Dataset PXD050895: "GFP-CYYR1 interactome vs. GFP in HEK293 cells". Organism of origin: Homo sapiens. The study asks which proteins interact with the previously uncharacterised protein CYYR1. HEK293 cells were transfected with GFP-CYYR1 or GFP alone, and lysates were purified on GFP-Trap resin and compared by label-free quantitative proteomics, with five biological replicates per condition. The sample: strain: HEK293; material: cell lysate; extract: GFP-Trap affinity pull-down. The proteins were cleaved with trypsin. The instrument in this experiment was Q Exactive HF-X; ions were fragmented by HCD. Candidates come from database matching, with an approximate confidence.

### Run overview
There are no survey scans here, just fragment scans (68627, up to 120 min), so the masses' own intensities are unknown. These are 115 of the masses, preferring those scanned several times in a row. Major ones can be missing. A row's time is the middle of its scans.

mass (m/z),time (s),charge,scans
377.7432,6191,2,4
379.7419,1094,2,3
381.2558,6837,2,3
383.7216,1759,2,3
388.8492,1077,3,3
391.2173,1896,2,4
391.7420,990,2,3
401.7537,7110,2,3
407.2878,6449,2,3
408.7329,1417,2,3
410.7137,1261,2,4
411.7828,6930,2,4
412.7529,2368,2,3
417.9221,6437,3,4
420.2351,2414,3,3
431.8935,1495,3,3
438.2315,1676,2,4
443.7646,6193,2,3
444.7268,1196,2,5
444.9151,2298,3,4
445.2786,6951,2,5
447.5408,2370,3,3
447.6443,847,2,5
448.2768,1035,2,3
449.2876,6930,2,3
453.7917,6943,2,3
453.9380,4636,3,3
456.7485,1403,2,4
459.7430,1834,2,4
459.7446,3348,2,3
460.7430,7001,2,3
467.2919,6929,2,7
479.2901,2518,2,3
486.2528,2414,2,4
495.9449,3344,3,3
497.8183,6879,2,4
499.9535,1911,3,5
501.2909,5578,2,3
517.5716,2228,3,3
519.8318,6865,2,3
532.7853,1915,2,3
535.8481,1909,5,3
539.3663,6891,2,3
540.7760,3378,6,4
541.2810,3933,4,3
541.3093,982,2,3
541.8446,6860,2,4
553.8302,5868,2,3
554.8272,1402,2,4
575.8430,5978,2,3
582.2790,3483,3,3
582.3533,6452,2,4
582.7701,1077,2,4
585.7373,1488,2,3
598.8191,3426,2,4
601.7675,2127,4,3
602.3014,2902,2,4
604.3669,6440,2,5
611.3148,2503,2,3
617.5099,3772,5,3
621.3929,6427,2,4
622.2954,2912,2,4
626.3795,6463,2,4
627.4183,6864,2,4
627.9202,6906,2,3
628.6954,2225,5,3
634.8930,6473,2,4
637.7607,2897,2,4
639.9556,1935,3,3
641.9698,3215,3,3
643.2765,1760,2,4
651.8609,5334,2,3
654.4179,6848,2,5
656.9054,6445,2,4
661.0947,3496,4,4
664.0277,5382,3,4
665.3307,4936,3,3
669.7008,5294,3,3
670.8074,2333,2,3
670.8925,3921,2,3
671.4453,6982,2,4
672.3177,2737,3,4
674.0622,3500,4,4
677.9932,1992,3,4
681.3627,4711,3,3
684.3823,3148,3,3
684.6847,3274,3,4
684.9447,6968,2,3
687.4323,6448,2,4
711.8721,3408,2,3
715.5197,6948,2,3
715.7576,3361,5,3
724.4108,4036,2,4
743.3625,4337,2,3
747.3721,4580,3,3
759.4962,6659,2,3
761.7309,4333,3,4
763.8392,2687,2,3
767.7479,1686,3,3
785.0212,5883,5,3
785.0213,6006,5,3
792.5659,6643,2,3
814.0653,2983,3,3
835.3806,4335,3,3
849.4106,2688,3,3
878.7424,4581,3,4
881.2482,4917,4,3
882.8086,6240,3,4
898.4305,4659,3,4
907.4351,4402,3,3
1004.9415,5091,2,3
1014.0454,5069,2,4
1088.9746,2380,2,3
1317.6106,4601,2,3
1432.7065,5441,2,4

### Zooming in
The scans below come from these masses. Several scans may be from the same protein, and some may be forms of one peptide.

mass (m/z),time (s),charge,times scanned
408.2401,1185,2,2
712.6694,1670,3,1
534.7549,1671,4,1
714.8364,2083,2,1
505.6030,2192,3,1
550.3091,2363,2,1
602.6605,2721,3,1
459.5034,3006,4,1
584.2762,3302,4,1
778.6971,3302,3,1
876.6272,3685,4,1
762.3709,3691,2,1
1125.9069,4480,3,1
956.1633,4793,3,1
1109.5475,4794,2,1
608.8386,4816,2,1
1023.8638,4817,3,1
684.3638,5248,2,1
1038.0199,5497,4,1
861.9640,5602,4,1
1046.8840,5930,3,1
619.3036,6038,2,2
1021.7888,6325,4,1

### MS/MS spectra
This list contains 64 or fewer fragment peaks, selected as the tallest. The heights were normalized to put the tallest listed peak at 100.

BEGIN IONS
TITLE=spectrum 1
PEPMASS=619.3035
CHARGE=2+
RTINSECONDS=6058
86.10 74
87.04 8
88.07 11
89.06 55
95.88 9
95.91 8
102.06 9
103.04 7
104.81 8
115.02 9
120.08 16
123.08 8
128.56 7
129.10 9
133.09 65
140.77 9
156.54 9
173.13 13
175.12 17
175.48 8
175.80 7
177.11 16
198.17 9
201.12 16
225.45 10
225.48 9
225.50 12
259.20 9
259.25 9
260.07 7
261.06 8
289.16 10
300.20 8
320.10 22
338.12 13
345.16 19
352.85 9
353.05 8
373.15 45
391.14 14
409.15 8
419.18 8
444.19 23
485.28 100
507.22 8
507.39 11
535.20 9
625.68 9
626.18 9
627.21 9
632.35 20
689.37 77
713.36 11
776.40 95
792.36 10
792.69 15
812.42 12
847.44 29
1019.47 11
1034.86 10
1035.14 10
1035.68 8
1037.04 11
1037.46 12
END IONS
Peaks accounted for: nothing assigned
Best hit: no reliable match

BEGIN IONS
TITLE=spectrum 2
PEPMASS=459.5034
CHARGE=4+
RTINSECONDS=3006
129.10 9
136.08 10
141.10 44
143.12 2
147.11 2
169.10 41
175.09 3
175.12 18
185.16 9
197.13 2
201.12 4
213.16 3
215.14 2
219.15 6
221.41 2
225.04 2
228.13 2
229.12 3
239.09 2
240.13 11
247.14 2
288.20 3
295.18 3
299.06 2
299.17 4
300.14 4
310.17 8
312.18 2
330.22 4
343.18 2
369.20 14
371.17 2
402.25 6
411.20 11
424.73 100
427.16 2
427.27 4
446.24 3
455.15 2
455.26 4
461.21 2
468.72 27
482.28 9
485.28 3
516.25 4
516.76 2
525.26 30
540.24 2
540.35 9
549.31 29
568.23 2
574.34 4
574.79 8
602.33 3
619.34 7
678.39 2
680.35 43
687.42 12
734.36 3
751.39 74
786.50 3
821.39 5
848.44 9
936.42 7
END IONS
Peaks accounted for:
141.10	b3-H2O++
525.26	y9++
468.72	y8++
175.12	y1+
369.20	y3+
687.42	b7+
411.20	y7++
482.28	y4+
540.35	b6+
310.17	y5++
574.79	y10++
936.42	y8+
619.34	y5+
821.39	y7+
299.17	int. GLGA
734.36	y6+
312.18	y2+
455.15	int. DSDH
228.13	int. GLG
Best hit: LKGLGAFVIDSDHLGHR
Probability: 99%
Probable second peptide in the scan: APAMFNIR/2 at m/z 460.24, with b2+ 169.10, b3+ 240.13, y2+ 288.20, b4+ 371.17, y3+ 402.25, y4+ 549.31, y5+ 680.35, y6+ 751.39, y7+ 848.44

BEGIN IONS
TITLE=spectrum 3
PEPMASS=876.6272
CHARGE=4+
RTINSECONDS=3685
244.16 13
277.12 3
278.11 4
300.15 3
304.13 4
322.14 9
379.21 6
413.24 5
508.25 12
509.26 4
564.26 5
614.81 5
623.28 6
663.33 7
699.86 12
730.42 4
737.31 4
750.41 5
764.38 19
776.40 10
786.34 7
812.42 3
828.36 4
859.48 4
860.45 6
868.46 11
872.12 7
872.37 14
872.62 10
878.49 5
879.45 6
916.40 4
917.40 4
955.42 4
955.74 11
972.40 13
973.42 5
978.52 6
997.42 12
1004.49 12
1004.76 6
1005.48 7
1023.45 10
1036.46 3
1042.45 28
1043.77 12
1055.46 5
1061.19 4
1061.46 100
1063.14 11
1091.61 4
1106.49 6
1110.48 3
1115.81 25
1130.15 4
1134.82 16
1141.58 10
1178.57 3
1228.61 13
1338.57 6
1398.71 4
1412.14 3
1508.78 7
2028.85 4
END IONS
Peaks accounted for:
1061.46	y27+++
1042.45	b27+++
1115.81	y28+++
1134.82	y29+++
872.37	prec-NH3++++
972.40	y8+
997.42	y16++
508.25	y4+
1023.45	y25+++
872.62	prec-NH3++++ 13C
322.14	b3+
786.34	y6+
872.12	prec-H2O++++
623.28	y5+
379.21	y3+
828.36	b15-H2O++
917.40	y22+++
278.11	int. GYG
955.42	y23+++
304.13	b3-H2O+
277.12	int. EF
1036.46	b18++
1110.48	b29+++
Best hit: TGYGGGFNERENVEYIEREESDGEYDEFGR
Probability: 90%
Probable second peptide in the scan: LIEGLSHEVIVSAACGR/2 at m/z 877.47, with b4+ 413.24, y6+ 564.26, y7+ 663.33, b8+ 879.45, b9+ 978.52, b10+ 1091.61, y11+ 1141.58, y12+ 1228.61, y14+ 1398.71

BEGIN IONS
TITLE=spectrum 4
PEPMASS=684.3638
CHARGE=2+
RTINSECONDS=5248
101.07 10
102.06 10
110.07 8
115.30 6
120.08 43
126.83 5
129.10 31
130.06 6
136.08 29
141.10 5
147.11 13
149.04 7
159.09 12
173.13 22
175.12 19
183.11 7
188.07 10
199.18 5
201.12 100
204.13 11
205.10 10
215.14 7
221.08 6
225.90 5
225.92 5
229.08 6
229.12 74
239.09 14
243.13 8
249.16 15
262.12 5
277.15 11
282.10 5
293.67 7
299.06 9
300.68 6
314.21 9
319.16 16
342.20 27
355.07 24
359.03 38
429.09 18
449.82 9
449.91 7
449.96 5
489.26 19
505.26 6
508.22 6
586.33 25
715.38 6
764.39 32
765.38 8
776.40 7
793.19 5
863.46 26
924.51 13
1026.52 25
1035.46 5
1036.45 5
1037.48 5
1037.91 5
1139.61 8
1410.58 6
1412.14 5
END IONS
Peaks accounted for:
201.12	a2+
229.12	b2+
120.08	imm(F)
764.39	y7+
129.10	y1-H2O+
136.08	imm(Y)
342.20	b3+
863.46	y8+
1026.52	y9+
489.26	y5+
319.16	y3+
249.16	int. LY-CO
147.11	y1+
277.15	int. LY
204.13	y2+
101.07	imm(Q)
314.21	a3+
1139.61	y10+
505.26	b4+
Best hit: DILYVFQGIDGK
Probability: 99%

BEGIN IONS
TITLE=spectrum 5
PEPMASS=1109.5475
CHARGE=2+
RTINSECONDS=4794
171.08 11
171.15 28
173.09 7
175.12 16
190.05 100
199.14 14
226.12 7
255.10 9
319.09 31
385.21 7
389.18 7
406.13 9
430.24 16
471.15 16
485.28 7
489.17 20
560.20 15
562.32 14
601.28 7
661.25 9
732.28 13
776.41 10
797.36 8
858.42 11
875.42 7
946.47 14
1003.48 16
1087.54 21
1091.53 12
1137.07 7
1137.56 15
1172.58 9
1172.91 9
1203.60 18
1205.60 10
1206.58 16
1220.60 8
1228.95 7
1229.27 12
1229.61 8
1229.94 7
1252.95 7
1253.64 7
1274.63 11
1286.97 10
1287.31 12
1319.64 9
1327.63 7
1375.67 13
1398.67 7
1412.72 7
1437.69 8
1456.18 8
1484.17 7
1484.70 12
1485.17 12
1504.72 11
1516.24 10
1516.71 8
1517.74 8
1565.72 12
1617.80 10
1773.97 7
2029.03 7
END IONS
Peaks accounted for:
1203.60	y13+
430.24	y4+
175.12	y1+
946.47	y10+
1375.67	y15+
1504.72	y16+
858.42	y9-NH3+
1274.63	y14+
1617.80	y17+
875.42	y9+
601.28	b6+
Best hit: TDTSPVLETAGTVAAMAATPSAR
Probability: 90%

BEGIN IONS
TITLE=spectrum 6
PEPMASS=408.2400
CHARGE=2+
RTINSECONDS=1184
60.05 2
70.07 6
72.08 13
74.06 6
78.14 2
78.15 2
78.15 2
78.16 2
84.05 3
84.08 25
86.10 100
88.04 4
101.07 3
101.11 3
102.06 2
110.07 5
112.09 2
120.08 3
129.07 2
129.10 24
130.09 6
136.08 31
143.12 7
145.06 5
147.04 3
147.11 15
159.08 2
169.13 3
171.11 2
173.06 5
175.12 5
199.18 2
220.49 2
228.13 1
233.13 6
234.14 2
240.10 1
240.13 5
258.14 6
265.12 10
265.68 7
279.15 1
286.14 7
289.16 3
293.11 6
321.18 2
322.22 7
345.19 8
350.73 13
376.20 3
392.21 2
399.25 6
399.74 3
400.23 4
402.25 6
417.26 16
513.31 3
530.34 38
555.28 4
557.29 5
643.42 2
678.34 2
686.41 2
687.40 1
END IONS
Peaks accounted for:
86.10	imm(L/I)
530.34	y4+
84.08	imm(K-NH3)
129.10	y1-H2O+
417.26	y3+
147.11	y1+
350.73	y6++
143.12	int. GI-CO
322.22	y5++
265.68	y4++
286.14	b3+
130.09	y1-NH3+
258.14	a3+
399.25	y3-H2O+
173.06	b2+
145.06	a2+
88.04	a1+
400.23	y3-NH3+
513.31	y4-NH3+
101.11	imm(K)
643.42	y5+
112.09	imm(R-NH3)
171.11	int. GI
228.13	int. IN
Best hit: DGIINRK
Probability: 99%

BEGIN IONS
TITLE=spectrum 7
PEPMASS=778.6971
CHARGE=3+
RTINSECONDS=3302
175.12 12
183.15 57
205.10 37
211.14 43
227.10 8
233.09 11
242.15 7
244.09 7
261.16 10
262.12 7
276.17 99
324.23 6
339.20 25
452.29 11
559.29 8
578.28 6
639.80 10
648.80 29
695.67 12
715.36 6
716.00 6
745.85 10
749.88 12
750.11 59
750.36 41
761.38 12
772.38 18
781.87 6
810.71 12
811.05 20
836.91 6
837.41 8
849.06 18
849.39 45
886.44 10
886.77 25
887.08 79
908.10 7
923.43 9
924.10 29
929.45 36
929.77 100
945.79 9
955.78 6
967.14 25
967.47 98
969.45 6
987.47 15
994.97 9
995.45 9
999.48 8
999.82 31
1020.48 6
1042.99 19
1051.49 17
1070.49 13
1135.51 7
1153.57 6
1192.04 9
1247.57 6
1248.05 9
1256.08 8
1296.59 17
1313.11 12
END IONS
Peaks accounted for:
205.10	a2+
1042.99	y17-NH3++
772.38	y12++
1051.49	y17++
987.47	y16++
761.38	y6+
233.09	b2+
261.16	y2+
886.44	y14++
837.41	y13++ 13C
1153.57	y9+
836.91	y13++
Best hit: TMQDSVEDFKTKYEEEINK
Probability: 90%

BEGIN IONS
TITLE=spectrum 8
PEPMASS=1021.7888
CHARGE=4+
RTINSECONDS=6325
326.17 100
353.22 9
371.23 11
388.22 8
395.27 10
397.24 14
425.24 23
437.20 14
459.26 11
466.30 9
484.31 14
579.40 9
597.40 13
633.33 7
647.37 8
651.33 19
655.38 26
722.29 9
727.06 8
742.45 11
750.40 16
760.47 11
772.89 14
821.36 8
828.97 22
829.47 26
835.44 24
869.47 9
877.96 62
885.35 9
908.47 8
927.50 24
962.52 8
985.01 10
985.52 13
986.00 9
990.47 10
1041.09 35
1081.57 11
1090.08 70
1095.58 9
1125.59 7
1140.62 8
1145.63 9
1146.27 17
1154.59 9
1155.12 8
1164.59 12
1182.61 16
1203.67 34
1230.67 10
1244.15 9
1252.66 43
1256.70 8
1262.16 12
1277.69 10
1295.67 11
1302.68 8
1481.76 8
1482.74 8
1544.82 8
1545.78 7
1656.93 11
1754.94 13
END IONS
Peaks accounted for:
326.17	int. EVP
1090.08	y21++
877.96	y17++
1252.66	y24++
1041.09	y21-H3PO4++
1203.67	y24-H3PO4++
655.38	y7+
829.47	b8-H2O+
835.44	y24+++
927.50	y18++
425.24	int. EVPV
828.97	y17-H3PO4++
651.33	int. PVEPLD
1182.61	b11+
772.89	y15++
484.31	b5+
985.52	y19++ 13C
1754.94	y17+
597.40	b6+
1164.59	b11-H2O+
459.26	y5+
1081.57	y21-NH3++
371.23	b4+
1656.93	y17-H3PO4+
742.45	b7-H2O+
760.47	b7+
1277.69	b12-H2O+
985.01	y19++
990.47	y10+
466.30	b5-H2O+
1244.15	y24-NH3++
1154.59	y22++
353.22	b4-H2O+
579.40	b6-H2O+
962.52	b9+
727.06	y21+++
1481.76	b14+
388.22	y4+
1125.59	b10+
Best hit: LASVLLYSDYGIGEVPVEPLDVPLPSTIRPAS(ph)PVAGSPK
Probability: 95%

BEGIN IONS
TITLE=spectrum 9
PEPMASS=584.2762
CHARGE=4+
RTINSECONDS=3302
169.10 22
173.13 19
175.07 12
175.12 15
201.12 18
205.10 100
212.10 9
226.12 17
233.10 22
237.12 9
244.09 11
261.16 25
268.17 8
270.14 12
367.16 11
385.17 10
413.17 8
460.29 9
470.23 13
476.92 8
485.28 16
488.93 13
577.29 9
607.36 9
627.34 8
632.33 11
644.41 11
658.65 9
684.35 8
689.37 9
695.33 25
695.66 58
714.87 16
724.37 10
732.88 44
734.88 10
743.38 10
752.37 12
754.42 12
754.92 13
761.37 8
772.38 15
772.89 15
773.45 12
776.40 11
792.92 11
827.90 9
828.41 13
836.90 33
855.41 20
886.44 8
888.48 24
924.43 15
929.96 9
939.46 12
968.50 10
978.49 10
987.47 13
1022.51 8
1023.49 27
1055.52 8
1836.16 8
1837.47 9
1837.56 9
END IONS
The same neutral mass as scan 7, in a different charge state and at about the same time. The peaks in common include scan 7's b2+, y2+, y6+, y12++, y13++, y14++ and y16++.
Peaks accounted for:
205.10	a2+
836.90	y13++
261.16	y2+
233.10	b2+
714.87	y11++
772.89	y12++ 13C
772.38	y12++
924.43	y7+
987.47	y16++
828.41	y13-H2O++ 13C
632.33	y5+
577.29	y9++
827.90	y13-H2O++
658.65	y16+++
929.96	y15++
476.92	y11+++
761.37	y6+
886.44	y14++
Best hit: TMQDSVEDFKTKYEEEINK
Probability: 99%
Probable second peptide in the scan: LSISETYDLK/2 at m/z 584.81, with b2+ 201.12, y7+ 855.41, y8+ 968.50, b9+ 1022.51, y9+ 1055.52

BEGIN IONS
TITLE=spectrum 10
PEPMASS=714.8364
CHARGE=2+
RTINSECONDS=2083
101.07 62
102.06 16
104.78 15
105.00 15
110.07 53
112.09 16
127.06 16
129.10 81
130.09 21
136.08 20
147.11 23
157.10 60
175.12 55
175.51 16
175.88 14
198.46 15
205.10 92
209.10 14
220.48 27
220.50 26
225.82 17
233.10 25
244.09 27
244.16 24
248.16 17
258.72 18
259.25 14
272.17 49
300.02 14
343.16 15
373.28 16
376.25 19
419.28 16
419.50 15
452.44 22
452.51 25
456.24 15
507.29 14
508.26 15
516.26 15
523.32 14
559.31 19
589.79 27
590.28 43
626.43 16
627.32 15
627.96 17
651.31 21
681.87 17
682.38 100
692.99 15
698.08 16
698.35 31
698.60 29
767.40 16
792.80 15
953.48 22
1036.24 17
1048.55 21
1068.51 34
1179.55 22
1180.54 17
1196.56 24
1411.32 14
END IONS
Peaks accounted for:
205.10	a2+
129.10	y1-H2O+
101.07	imm(Q)
590.28	y10-NH3++
1068.51	y9+
589.79	y10-H2O++
233.10	b2+
1196.56	y10+
147.11	y1+
953.48	y8+
1179.55	y10-NH3+
130.09	y1-NH3+
376.25	y3+
248.16	y2+
767.40	y6+
102.06	imm(E)
523.32	y4+
Best hit: TMQDSVEDFKTK
Probability: 99%

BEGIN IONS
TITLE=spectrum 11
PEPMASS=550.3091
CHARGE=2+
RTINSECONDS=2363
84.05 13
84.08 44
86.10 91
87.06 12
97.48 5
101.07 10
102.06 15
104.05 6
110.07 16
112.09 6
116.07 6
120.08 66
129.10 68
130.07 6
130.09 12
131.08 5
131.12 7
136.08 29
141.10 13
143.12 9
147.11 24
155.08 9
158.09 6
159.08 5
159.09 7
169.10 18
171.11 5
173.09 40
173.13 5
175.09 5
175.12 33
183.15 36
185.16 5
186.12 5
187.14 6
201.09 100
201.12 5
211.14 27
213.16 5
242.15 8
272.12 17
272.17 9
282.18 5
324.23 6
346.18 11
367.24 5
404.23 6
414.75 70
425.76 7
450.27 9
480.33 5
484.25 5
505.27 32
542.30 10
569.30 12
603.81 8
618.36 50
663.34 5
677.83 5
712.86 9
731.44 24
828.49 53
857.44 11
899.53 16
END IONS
Peaks accounted for:
201.09	b2+
86.10	imm(L/I)
414.75	y7++
828.49	y7+
618.36	y5+
173.09	a2+
183.15	int. PL-CO
175.12	y1+
505.27	y4+
211.14	int. PL
731.44	y6+
169.10	int. AP
272.12	b3+
899.53	y8+
102.06	imm(E)
141.10	int. AP-CO
84.05	imm(E-H2O)
101.07	imm(Q)
450.27	y8++
158.09	y1-NH3+
112.09	imm(R-NH3)
404.23	y3+
324.23	int. PLL
282.18	int. APL
Best hit: AEAPLLTQTR
Probability: 99%

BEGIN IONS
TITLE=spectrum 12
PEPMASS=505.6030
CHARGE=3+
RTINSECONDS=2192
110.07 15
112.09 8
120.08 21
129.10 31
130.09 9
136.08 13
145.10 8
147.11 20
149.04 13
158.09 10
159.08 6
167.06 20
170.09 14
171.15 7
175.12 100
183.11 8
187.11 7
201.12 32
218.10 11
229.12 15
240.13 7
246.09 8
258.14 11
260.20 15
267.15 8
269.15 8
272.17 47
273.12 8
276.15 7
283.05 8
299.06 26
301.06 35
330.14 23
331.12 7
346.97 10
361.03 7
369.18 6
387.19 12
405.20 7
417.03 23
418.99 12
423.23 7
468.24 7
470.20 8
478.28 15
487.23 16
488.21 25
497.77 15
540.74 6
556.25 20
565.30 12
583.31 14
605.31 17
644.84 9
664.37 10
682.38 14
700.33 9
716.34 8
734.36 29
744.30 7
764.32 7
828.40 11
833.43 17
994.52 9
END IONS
Peaks accounted for:
129.10	y1-H2O+
734.36	y6+
147.11	y1+
605.31	y5+
833.43	y7+
682.38	b6+
583.31	b5+
565.30	b5-H2O+
387.19	b3+
258.14	b2+
664.37	b6-H2O+
130.09	y1-NH3+
716.34	y6-H2O+
405.20	y3+
240.13	b2-H2O+
276.15	y2+
369.18	b3-H2O+
Best hit: EKEPVVVETVEEK
Probability: 99%

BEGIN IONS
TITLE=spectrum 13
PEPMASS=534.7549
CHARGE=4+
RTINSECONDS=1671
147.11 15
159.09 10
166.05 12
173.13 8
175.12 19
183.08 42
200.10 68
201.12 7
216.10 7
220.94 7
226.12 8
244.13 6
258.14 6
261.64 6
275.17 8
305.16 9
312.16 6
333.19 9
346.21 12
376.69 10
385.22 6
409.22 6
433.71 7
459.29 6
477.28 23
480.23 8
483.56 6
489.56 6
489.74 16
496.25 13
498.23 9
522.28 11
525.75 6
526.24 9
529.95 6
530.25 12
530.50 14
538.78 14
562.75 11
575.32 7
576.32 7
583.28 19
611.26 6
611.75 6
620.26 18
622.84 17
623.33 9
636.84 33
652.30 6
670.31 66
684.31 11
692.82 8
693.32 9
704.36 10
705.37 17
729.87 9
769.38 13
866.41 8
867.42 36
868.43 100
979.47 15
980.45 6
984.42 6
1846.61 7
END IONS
Peaks accounted for:
670.31	y6+
175.12	y1+
583.28	y5+
620.26	b10++
530.50	prec-NH3++++
496.25	y4+
769.38	y7+
530.25	prec-H2O++++
522.28	b4+
562.75	b9++
684.31	b11++
376.69	b6++
305.16	y2-NH3+
498.23	b8++
623.33	b5+
693.32	y12++ 13C
866.41	b7+
692.82	y12++
433.71	b7++
201.12	a2+
652.30	y6-H2O+
261.64	b4++
409.22	y3+
312.16	b5++
611.75	b10-NH3++
489.56	b12+++
611.26	b10-H2O++
385.22	b3+
Best hit: DLRHTENEEDKVSSSSFR
Probability: 99%

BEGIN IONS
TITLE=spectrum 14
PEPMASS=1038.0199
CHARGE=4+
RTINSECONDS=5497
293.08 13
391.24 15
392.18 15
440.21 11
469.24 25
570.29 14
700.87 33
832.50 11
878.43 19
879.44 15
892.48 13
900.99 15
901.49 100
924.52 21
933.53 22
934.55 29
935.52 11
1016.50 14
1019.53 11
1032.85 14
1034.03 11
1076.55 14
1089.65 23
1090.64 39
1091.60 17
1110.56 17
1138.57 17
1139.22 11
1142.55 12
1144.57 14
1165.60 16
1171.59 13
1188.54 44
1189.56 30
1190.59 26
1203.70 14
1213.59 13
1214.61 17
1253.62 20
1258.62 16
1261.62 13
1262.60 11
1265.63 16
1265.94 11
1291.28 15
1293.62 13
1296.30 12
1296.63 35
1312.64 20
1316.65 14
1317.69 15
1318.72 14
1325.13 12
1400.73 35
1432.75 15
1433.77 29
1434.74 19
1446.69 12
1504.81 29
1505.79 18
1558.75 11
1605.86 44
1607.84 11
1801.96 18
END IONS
Peaks accounted for:
1312.64	y22-H2O++
878.43	y7+
1505.79	b14+
1317.69	y11+
1293.62	b23-NH3++
1142.55	y29+++
Best hit: VSSYATLFAQALPRDAHSTPYYYARPQTLPLSYQDR via the M+2 peak
Probability: 50%
Runners-up: something unlisted - 50%

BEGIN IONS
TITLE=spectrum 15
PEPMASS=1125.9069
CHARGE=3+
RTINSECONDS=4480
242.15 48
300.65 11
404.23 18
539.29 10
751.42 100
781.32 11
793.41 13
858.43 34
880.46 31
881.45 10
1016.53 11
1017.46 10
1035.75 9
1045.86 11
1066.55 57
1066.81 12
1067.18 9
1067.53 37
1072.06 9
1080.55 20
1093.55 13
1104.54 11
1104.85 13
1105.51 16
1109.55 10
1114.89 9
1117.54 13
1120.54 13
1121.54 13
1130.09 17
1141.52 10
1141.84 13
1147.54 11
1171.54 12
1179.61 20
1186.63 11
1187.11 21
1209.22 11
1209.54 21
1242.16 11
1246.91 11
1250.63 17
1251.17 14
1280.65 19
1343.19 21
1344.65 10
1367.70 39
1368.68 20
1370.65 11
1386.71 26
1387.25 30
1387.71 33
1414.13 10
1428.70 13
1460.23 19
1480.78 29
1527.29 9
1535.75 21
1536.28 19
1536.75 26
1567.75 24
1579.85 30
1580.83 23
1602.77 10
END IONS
Peaks accounted for:
751.42	y6+
1066.55	y8+
242.15	b2+
1367.70	y11+
880.46	y7+
1579.85	y13+
1480.78	y12+
1386.71	y24++
1567.75	y27++
1343.19	y23++
1080.55	y18++
1179.61	y9+
1460.23	y25++
1280.65	y10+
404.23	y3+
1130.09	y19++
1117.54	b10+
1186.63	y20++
1242.16	y21-NH3++
1072.06	y18-NH3++
Best hit: LQSQM(ox)SGQQLVEQSHVVLSTLWEPHITQR
Probability: 98%

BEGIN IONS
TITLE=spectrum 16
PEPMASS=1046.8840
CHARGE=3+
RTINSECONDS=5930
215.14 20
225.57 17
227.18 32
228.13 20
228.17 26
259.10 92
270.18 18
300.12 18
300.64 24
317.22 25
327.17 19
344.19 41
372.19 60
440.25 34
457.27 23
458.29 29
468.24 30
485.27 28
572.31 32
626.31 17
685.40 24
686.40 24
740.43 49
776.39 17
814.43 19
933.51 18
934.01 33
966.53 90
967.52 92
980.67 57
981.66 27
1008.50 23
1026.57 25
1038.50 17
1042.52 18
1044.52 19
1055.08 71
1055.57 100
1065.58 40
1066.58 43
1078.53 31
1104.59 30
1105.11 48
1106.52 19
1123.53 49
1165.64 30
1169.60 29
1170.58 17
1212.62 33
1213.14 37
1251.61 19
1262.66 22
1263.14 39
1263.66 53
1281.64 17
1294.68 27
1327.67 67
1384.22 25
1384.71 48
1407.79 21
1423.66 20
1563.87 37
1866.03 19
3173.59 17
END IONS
Peaks accounted for:
259.10	b3+
1055.08	y19++
1327.67	y24++
372.19	b4+
980.67	y9+
1384.71	y25++ 13C
344.19	a4+
1212.62	y22++
934.01	y17++ 13C
468.24	b5-NH3+
1104.59	y20++
485.27	b5+
317.22	y3+
1384.22	y25++
1026.57	y18++
457.27	a5+
1866.03	y17+
933.51	y17++
Best hit: SGNLLETSEVGWTSNPEELDPIRLALLGK
Probability: 90%

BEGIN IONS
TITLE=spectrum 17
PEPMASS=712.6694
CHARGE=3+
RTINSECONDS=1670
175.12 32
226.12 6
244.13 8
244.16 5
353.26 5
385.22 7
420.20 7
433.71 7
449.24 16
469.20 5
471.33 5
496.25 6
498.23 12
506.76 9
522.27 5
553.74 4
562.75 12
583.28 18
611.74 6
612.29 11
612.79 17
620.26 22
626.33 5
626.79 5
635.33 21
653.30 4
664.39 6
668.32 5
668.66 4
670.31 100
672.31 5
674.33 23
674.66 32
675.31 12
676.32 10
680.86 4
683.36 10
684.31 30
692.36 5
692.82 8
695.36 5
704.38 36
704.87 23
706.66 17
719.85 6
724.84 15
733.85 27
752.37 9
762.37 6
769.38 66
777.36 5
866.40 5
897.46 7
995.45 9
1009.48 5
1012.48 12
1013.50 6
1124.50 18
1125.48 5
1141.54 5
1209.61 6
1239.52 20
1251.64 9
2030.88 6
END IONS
The same neutral mass as scan 13, in a different charge state and at about the same time. Shared peaks include scan 13's b10++, b11++, y1+, y4+, y5+, y6+, y7+ and y12++.
Peaks accounted for:
670.31	y6+
769.38	y7+
175.12	y1+
674.66	y17+++ 13C
684.31	b11++
733.85	b12++
674.33	y17+++
620.26	b10++
1239.52	b10+
583.28	y5+
1124.50	b9+
706.66	prec-H2O+++
449.24	y8++
724.84	b12-H2O++
498.23	b8++
675.31	b11-H2O++
562.75	b9++
752.37	b6+
506.76	y9++
995.45	b8+
692.82	y12++
244.13	int. DK
897.46	y8+
385.22	b3+
433.71	b7++
496.25	y4+
611.74	b10-NH3++
1141.54	y10+
777.36	b13++
626.79	y11-H2O++
522.27	b4+
866.40	b7+
553.74	b9-H2O++
Best hit: DLRHTENEEDKVSSSSFR
Probability: 99%

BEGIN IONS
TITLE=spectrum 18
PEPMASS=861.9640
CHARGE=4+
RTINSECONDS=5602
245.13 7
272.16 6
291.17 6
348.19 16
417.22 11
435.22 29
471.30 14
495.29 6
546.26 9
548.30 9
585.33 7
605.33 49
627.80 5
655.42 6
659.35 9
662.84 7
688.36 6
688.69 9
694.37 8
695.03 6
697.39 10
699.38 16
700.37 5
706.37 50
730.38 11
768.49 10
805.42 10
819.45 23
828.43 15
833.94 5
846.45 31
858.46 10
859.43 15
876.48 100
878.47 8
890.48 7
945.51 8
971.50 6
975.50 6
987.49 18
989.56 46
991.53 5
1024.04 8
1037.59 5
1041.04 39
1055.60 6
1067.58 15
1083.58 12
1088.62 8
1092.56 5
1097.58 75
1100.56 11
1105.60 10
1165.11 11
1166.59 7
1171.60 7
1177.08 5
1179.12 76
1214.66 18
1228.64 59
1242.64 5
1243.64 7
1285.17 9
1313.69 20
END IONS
Peaks accounted for:
876.48	y10+
1179.12	b20++
1097.58	b19++
1228.64	b21++
706.37	y8+
605.33	y7+
989.56	y11+
1041.04	b18++
435.22	y5+
819.45	y9+
1313.69	b23++
348.19	y4+
1067.58	y30+++
858.46	y10-H2O+
548.30	y6+
1285.17	b22++
1088.62	y12+
945.51	y19-H2O++
694.37	b18+++
890.48	b15++
245.13	b2+
291.17	y3+
688.36	y8-H2O+
272.16	int. GLT
495.29	y11++
833.94	b14++
Best hit: MLGNLLRPPYERPELPTCLYVIGLTGISGSGK
Probability: 90%
Probable second peptide in the scan: PSSLLGAAMPASTSAAALQEALENAGR/3 at m/z 862.11, with y4+ 417.22, y5+ 546.26, y6+ 659.35, b8+ 697.39, y7+ 730.38, b9+ 828.43, y8+ 859.43, y9+ 987.49, y11+ 1171.60, y12+ 1242.64

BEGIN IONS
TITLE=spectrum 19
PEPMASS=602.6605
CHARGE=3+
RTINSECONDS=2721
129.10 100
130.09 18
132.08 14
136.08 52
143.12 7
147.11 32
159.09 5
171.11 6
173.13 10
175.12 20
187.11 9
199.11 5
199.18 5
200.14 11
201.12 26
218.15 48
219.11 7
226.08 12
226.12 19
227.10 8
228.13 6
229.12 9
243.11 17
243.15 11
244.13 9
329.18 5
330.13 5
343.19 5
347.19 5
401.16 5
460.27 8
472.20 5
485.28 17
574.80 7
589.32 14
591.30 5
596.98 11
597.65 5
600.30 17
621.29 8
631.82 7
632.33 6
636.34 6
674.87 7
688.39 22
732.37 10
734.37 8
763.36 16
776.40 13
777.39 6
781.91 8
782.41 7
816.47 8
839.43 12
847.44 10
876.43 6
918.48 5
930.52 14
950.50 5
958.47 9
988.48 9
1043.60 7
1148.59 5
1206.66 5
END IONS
Peaks accounted for:
129.10	y1-H2O+
136.08	imm(Y)
218.15	y2+
147.11	y1+
201.12	y2-NH3+
688.39	y6+
226.12	b2-H2O+
130.09	y1-NH3+
600.30	b6+
763.36	b7+
930.52	y8+
589.32	y5+
839.43	y15++
243.15	int. NK
596.98	prec-NH3+++
200.14	y2-H2O+
732.37	y13++
244.13	b2+
229.12	int. VE
227.10	b2-NH3+
460.27	y4+
781.91	y14++
816.47	y7+
674.87	y12++
1043.60	y9+
876.43	b8+
228.13	int. LN
330.13	int. DVD
343.19	b3+
347.19	y3+
1206.66	y10+
329.18	y3-H2O+
401.16	int. DVDA
Best hit: KDVDAAYLNKVELEAK
Probability: 99%

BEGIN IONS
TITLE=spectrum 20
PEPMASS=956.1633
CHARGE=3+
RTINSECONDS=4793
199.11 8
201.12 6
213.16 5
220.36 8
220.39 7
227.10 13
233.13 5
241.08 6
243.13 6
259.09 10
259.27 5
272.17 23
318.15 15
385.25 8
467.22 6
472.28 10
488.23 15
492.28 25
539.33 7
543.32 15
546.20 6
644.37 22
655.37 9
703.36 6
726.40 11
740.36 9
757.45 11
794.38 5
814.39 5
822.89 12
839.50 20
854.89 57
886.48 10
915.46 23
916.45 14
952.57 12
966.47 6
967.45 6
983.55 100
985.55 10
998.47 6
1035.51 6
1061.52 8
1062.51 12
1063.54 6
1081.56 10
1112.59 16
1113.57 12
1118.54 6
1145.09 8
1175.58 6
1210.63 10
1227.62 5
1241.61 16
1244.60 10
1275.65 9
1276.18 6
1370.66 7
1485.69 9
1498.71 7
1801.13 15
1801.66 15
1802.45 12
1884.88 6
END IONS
Peaks accounted for:
915.46	y8+
318.15	b3+
488.23	y4+
1062.51	y9+
740.36	b13++
1145.09	y20++
794.38	b7+
Best hit: VAM(ox)FLTDSNNIKEVLLFPAMKPEDK
Probability: 90%

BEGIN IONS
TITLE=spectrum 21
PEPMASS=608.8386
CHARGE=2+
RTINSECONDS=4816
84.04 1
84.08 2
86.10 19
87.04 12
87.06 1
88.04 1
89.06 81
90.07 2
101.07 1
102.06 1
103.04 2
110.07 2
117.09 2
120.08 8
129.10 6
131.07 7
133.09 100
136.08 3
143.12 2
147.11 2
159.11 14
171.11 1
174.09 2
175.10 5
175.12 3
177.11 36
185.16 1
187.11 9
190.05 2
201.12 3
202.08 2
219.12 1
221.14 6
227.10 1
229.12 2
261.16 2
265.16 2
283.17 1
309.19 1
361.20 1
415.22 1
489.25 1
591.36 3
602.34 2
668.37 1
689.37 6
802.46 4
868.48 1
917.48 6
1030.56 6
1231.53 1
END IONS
Peaks accounted for:
86.10	imm(L/I)
159.11	a2+
187.11	b2+
917.48	y7+
689.37	y5+
1030.56	y8+
802.46	y6+
175.12	y1+
602.34	y4+
489.25	y3+
361.20	y2+
84.04	imm(Q-NH3)
415.22	b4+
101.07	imm(Q)
88.04	imm(D)
Best hit: SVLDLSLQWR
Probability: 99%

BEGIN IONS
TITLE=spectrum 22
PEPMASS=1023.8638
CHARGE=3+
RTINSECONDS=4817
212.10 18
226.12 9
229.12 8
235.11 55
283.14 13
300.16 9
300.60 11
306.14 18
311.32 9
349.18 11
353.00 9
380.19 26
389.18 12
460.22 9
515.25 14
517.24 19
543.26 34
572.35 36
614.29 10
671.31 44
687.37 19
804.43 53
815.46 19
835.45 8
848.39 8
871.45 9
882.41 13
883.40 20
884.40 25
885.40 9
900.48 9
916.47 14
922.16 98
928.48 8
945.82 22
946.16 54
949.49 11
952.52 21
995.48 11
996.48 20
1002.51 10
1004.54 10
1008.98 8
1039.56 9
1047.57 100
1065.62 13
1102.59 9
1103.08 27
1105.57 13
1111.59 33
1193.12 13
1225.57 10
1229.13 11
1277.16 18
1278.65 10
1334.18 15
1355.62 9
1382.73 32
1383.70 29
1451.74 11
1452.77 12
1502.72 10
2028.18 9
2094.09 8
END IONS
Peaks accounted for:
1047.57	y19++
235.11	b2+
572.35	y5+
543.26	int. PGGPAY
1111.59	y20++
1382.73	y26++
1103.08	y20-NH3++
380.19	int. PGGPA
952.52	y8+
687.37	y6+
517.24	b6+
815.46	y7+
1277.16	y23++
212.10	int. PGG
306.14	b3+
1334.18	y25++
1065.62	y9+
1193.12	y21++
283.14	int. APGG
389.18	int. YQP
614.29	b7+
460.22	b5+
226.12	int. APG
1102.59	y20-H2O++
835.45	y15++
848.39	b9+
Best hit: AYAPGGPAYQPVVEAFGTDILHKDGIINR
Probability: 99%

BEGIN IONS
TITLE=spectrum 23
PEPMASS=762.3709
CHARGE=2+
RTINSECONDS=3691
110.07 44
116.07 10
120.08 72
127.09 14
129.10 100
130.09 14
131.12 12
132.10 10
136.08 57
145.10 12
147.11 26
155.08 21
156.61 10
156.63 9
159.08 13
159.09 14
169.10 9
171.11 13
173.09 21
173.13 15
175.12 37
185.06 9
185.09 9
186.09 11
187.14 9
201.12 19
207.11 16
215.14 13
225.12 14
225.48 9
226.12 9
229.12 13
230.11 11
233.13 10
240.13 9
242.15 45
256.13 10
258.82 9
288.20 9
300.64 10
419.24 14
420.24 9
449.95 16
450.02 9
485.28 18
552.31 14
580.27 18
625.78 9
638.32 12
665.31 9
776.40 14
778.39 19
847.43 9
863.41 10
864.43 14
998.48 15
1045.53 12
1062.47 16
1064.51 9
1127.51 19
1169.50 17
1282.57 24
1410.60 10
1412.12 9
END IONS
Peaks accounted for:
120.08	imm(F)
242.15	b2+
175.12	y1+
1282.57	y11+
1169.50	y10+
1062.47	b9+
225.12	b2-NH3+
Best hit: LQLSFQDDDSISR
Probability: 90%

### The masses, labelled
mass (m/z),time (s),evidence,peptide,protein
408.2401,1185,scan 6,DGIINRK,COASY
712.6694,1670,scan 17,DLRHTENEEDKVSSSSFR,COASY
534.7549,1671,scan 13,DLRHTENEEDKVSSSSFR,COASY
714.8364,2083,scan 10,TMQDSVEDFKTK,"KRT4 (or a close relative), a contaminant"
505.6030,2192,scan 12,EKEPVVVETVEEK,MRPL50
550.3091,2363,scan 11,AEAPLLTQTR,SCNM1
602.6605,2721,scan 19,KDVDAAYLNKVELEAK,"KRT4 (or a close relative), a contaminant"
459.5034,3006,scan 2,LKGLGAFVIDSDHLGHR,COASY
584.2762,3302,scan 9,TMQDSVEDFKTKYEEEINK,"KRT4 (or a close relative), a contaminant"
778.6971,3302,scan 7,TMQDSVEDFKTKYEEEINK,"KRT4 (or a close relative), a contaminant"
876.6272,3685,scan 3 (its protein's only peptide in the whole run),TGYGGGFNERENVEYIEREESDGEYDEFGR,ZRANB2 (rests on one peptide)
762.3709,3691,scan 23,LQLSFQDDDSISR,CEP192
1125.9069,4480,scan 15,LQSQM(ox)SGQQLVEQSHVVLSTLWEPHITQR,COASY
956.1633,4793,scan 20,VAM(ox)FLTDSNNIKEVLLFPAMKPEDK,KARS1
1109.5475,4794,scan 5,TDTSPVLETAGTVAAMAATPSAR,TRUB1
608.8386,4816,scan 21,SVLDLSLQWR,ASPSCR1
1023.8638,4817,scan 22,AYAPGGPAYQPVVEAFGTDILHKDGIINR,COASY
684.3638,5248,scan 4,DILYVFQGIDGK,TUBGCP3
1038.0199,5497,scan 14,VSSYATLFAQALPRDAHSTPYYYARPQTLPLSYQDR via the M+2 peak (uncertain),"TUBGCP3, if the peptide is right"
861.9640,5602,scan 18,MLGNLLRPPYERPELPTCLYVIGLTGISGSGK,COASY
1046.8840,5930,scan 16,SGNLLETSEVGWTSNPEELDPIRLALLGK,CEP192
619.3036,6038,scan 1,not assigned,-
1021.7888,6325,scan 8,LASVLLYSDYGIGEVPVEPLDVPLPSTIRPAS(ph)PVAGSPK,COASY

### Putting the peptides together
- Scans 2, 6, 8, 13, 15, 17, 18 and 22: 7 peptides of Bifunctional coenzyme A synthase (COASY, Q13057). These scans cover residues 147-185, 320-337, 340-371, 378-424 and 515-543 of its 564 residues.
- Scans 7, 9, 10 and 19: 3 peptides of Keratin, type II cytoskeletal 4 (KRT4, P19013), a common contaminant. These scans cover residues 215-233 and 246-261 of its 520 residues.
- Scans 16 and 23: 2 peptides of Centrosomal protein of 192 kDa (CEP192, Q8TEP8). These scans cover residues 89-101 and 1144-1172 of its 2537 residues.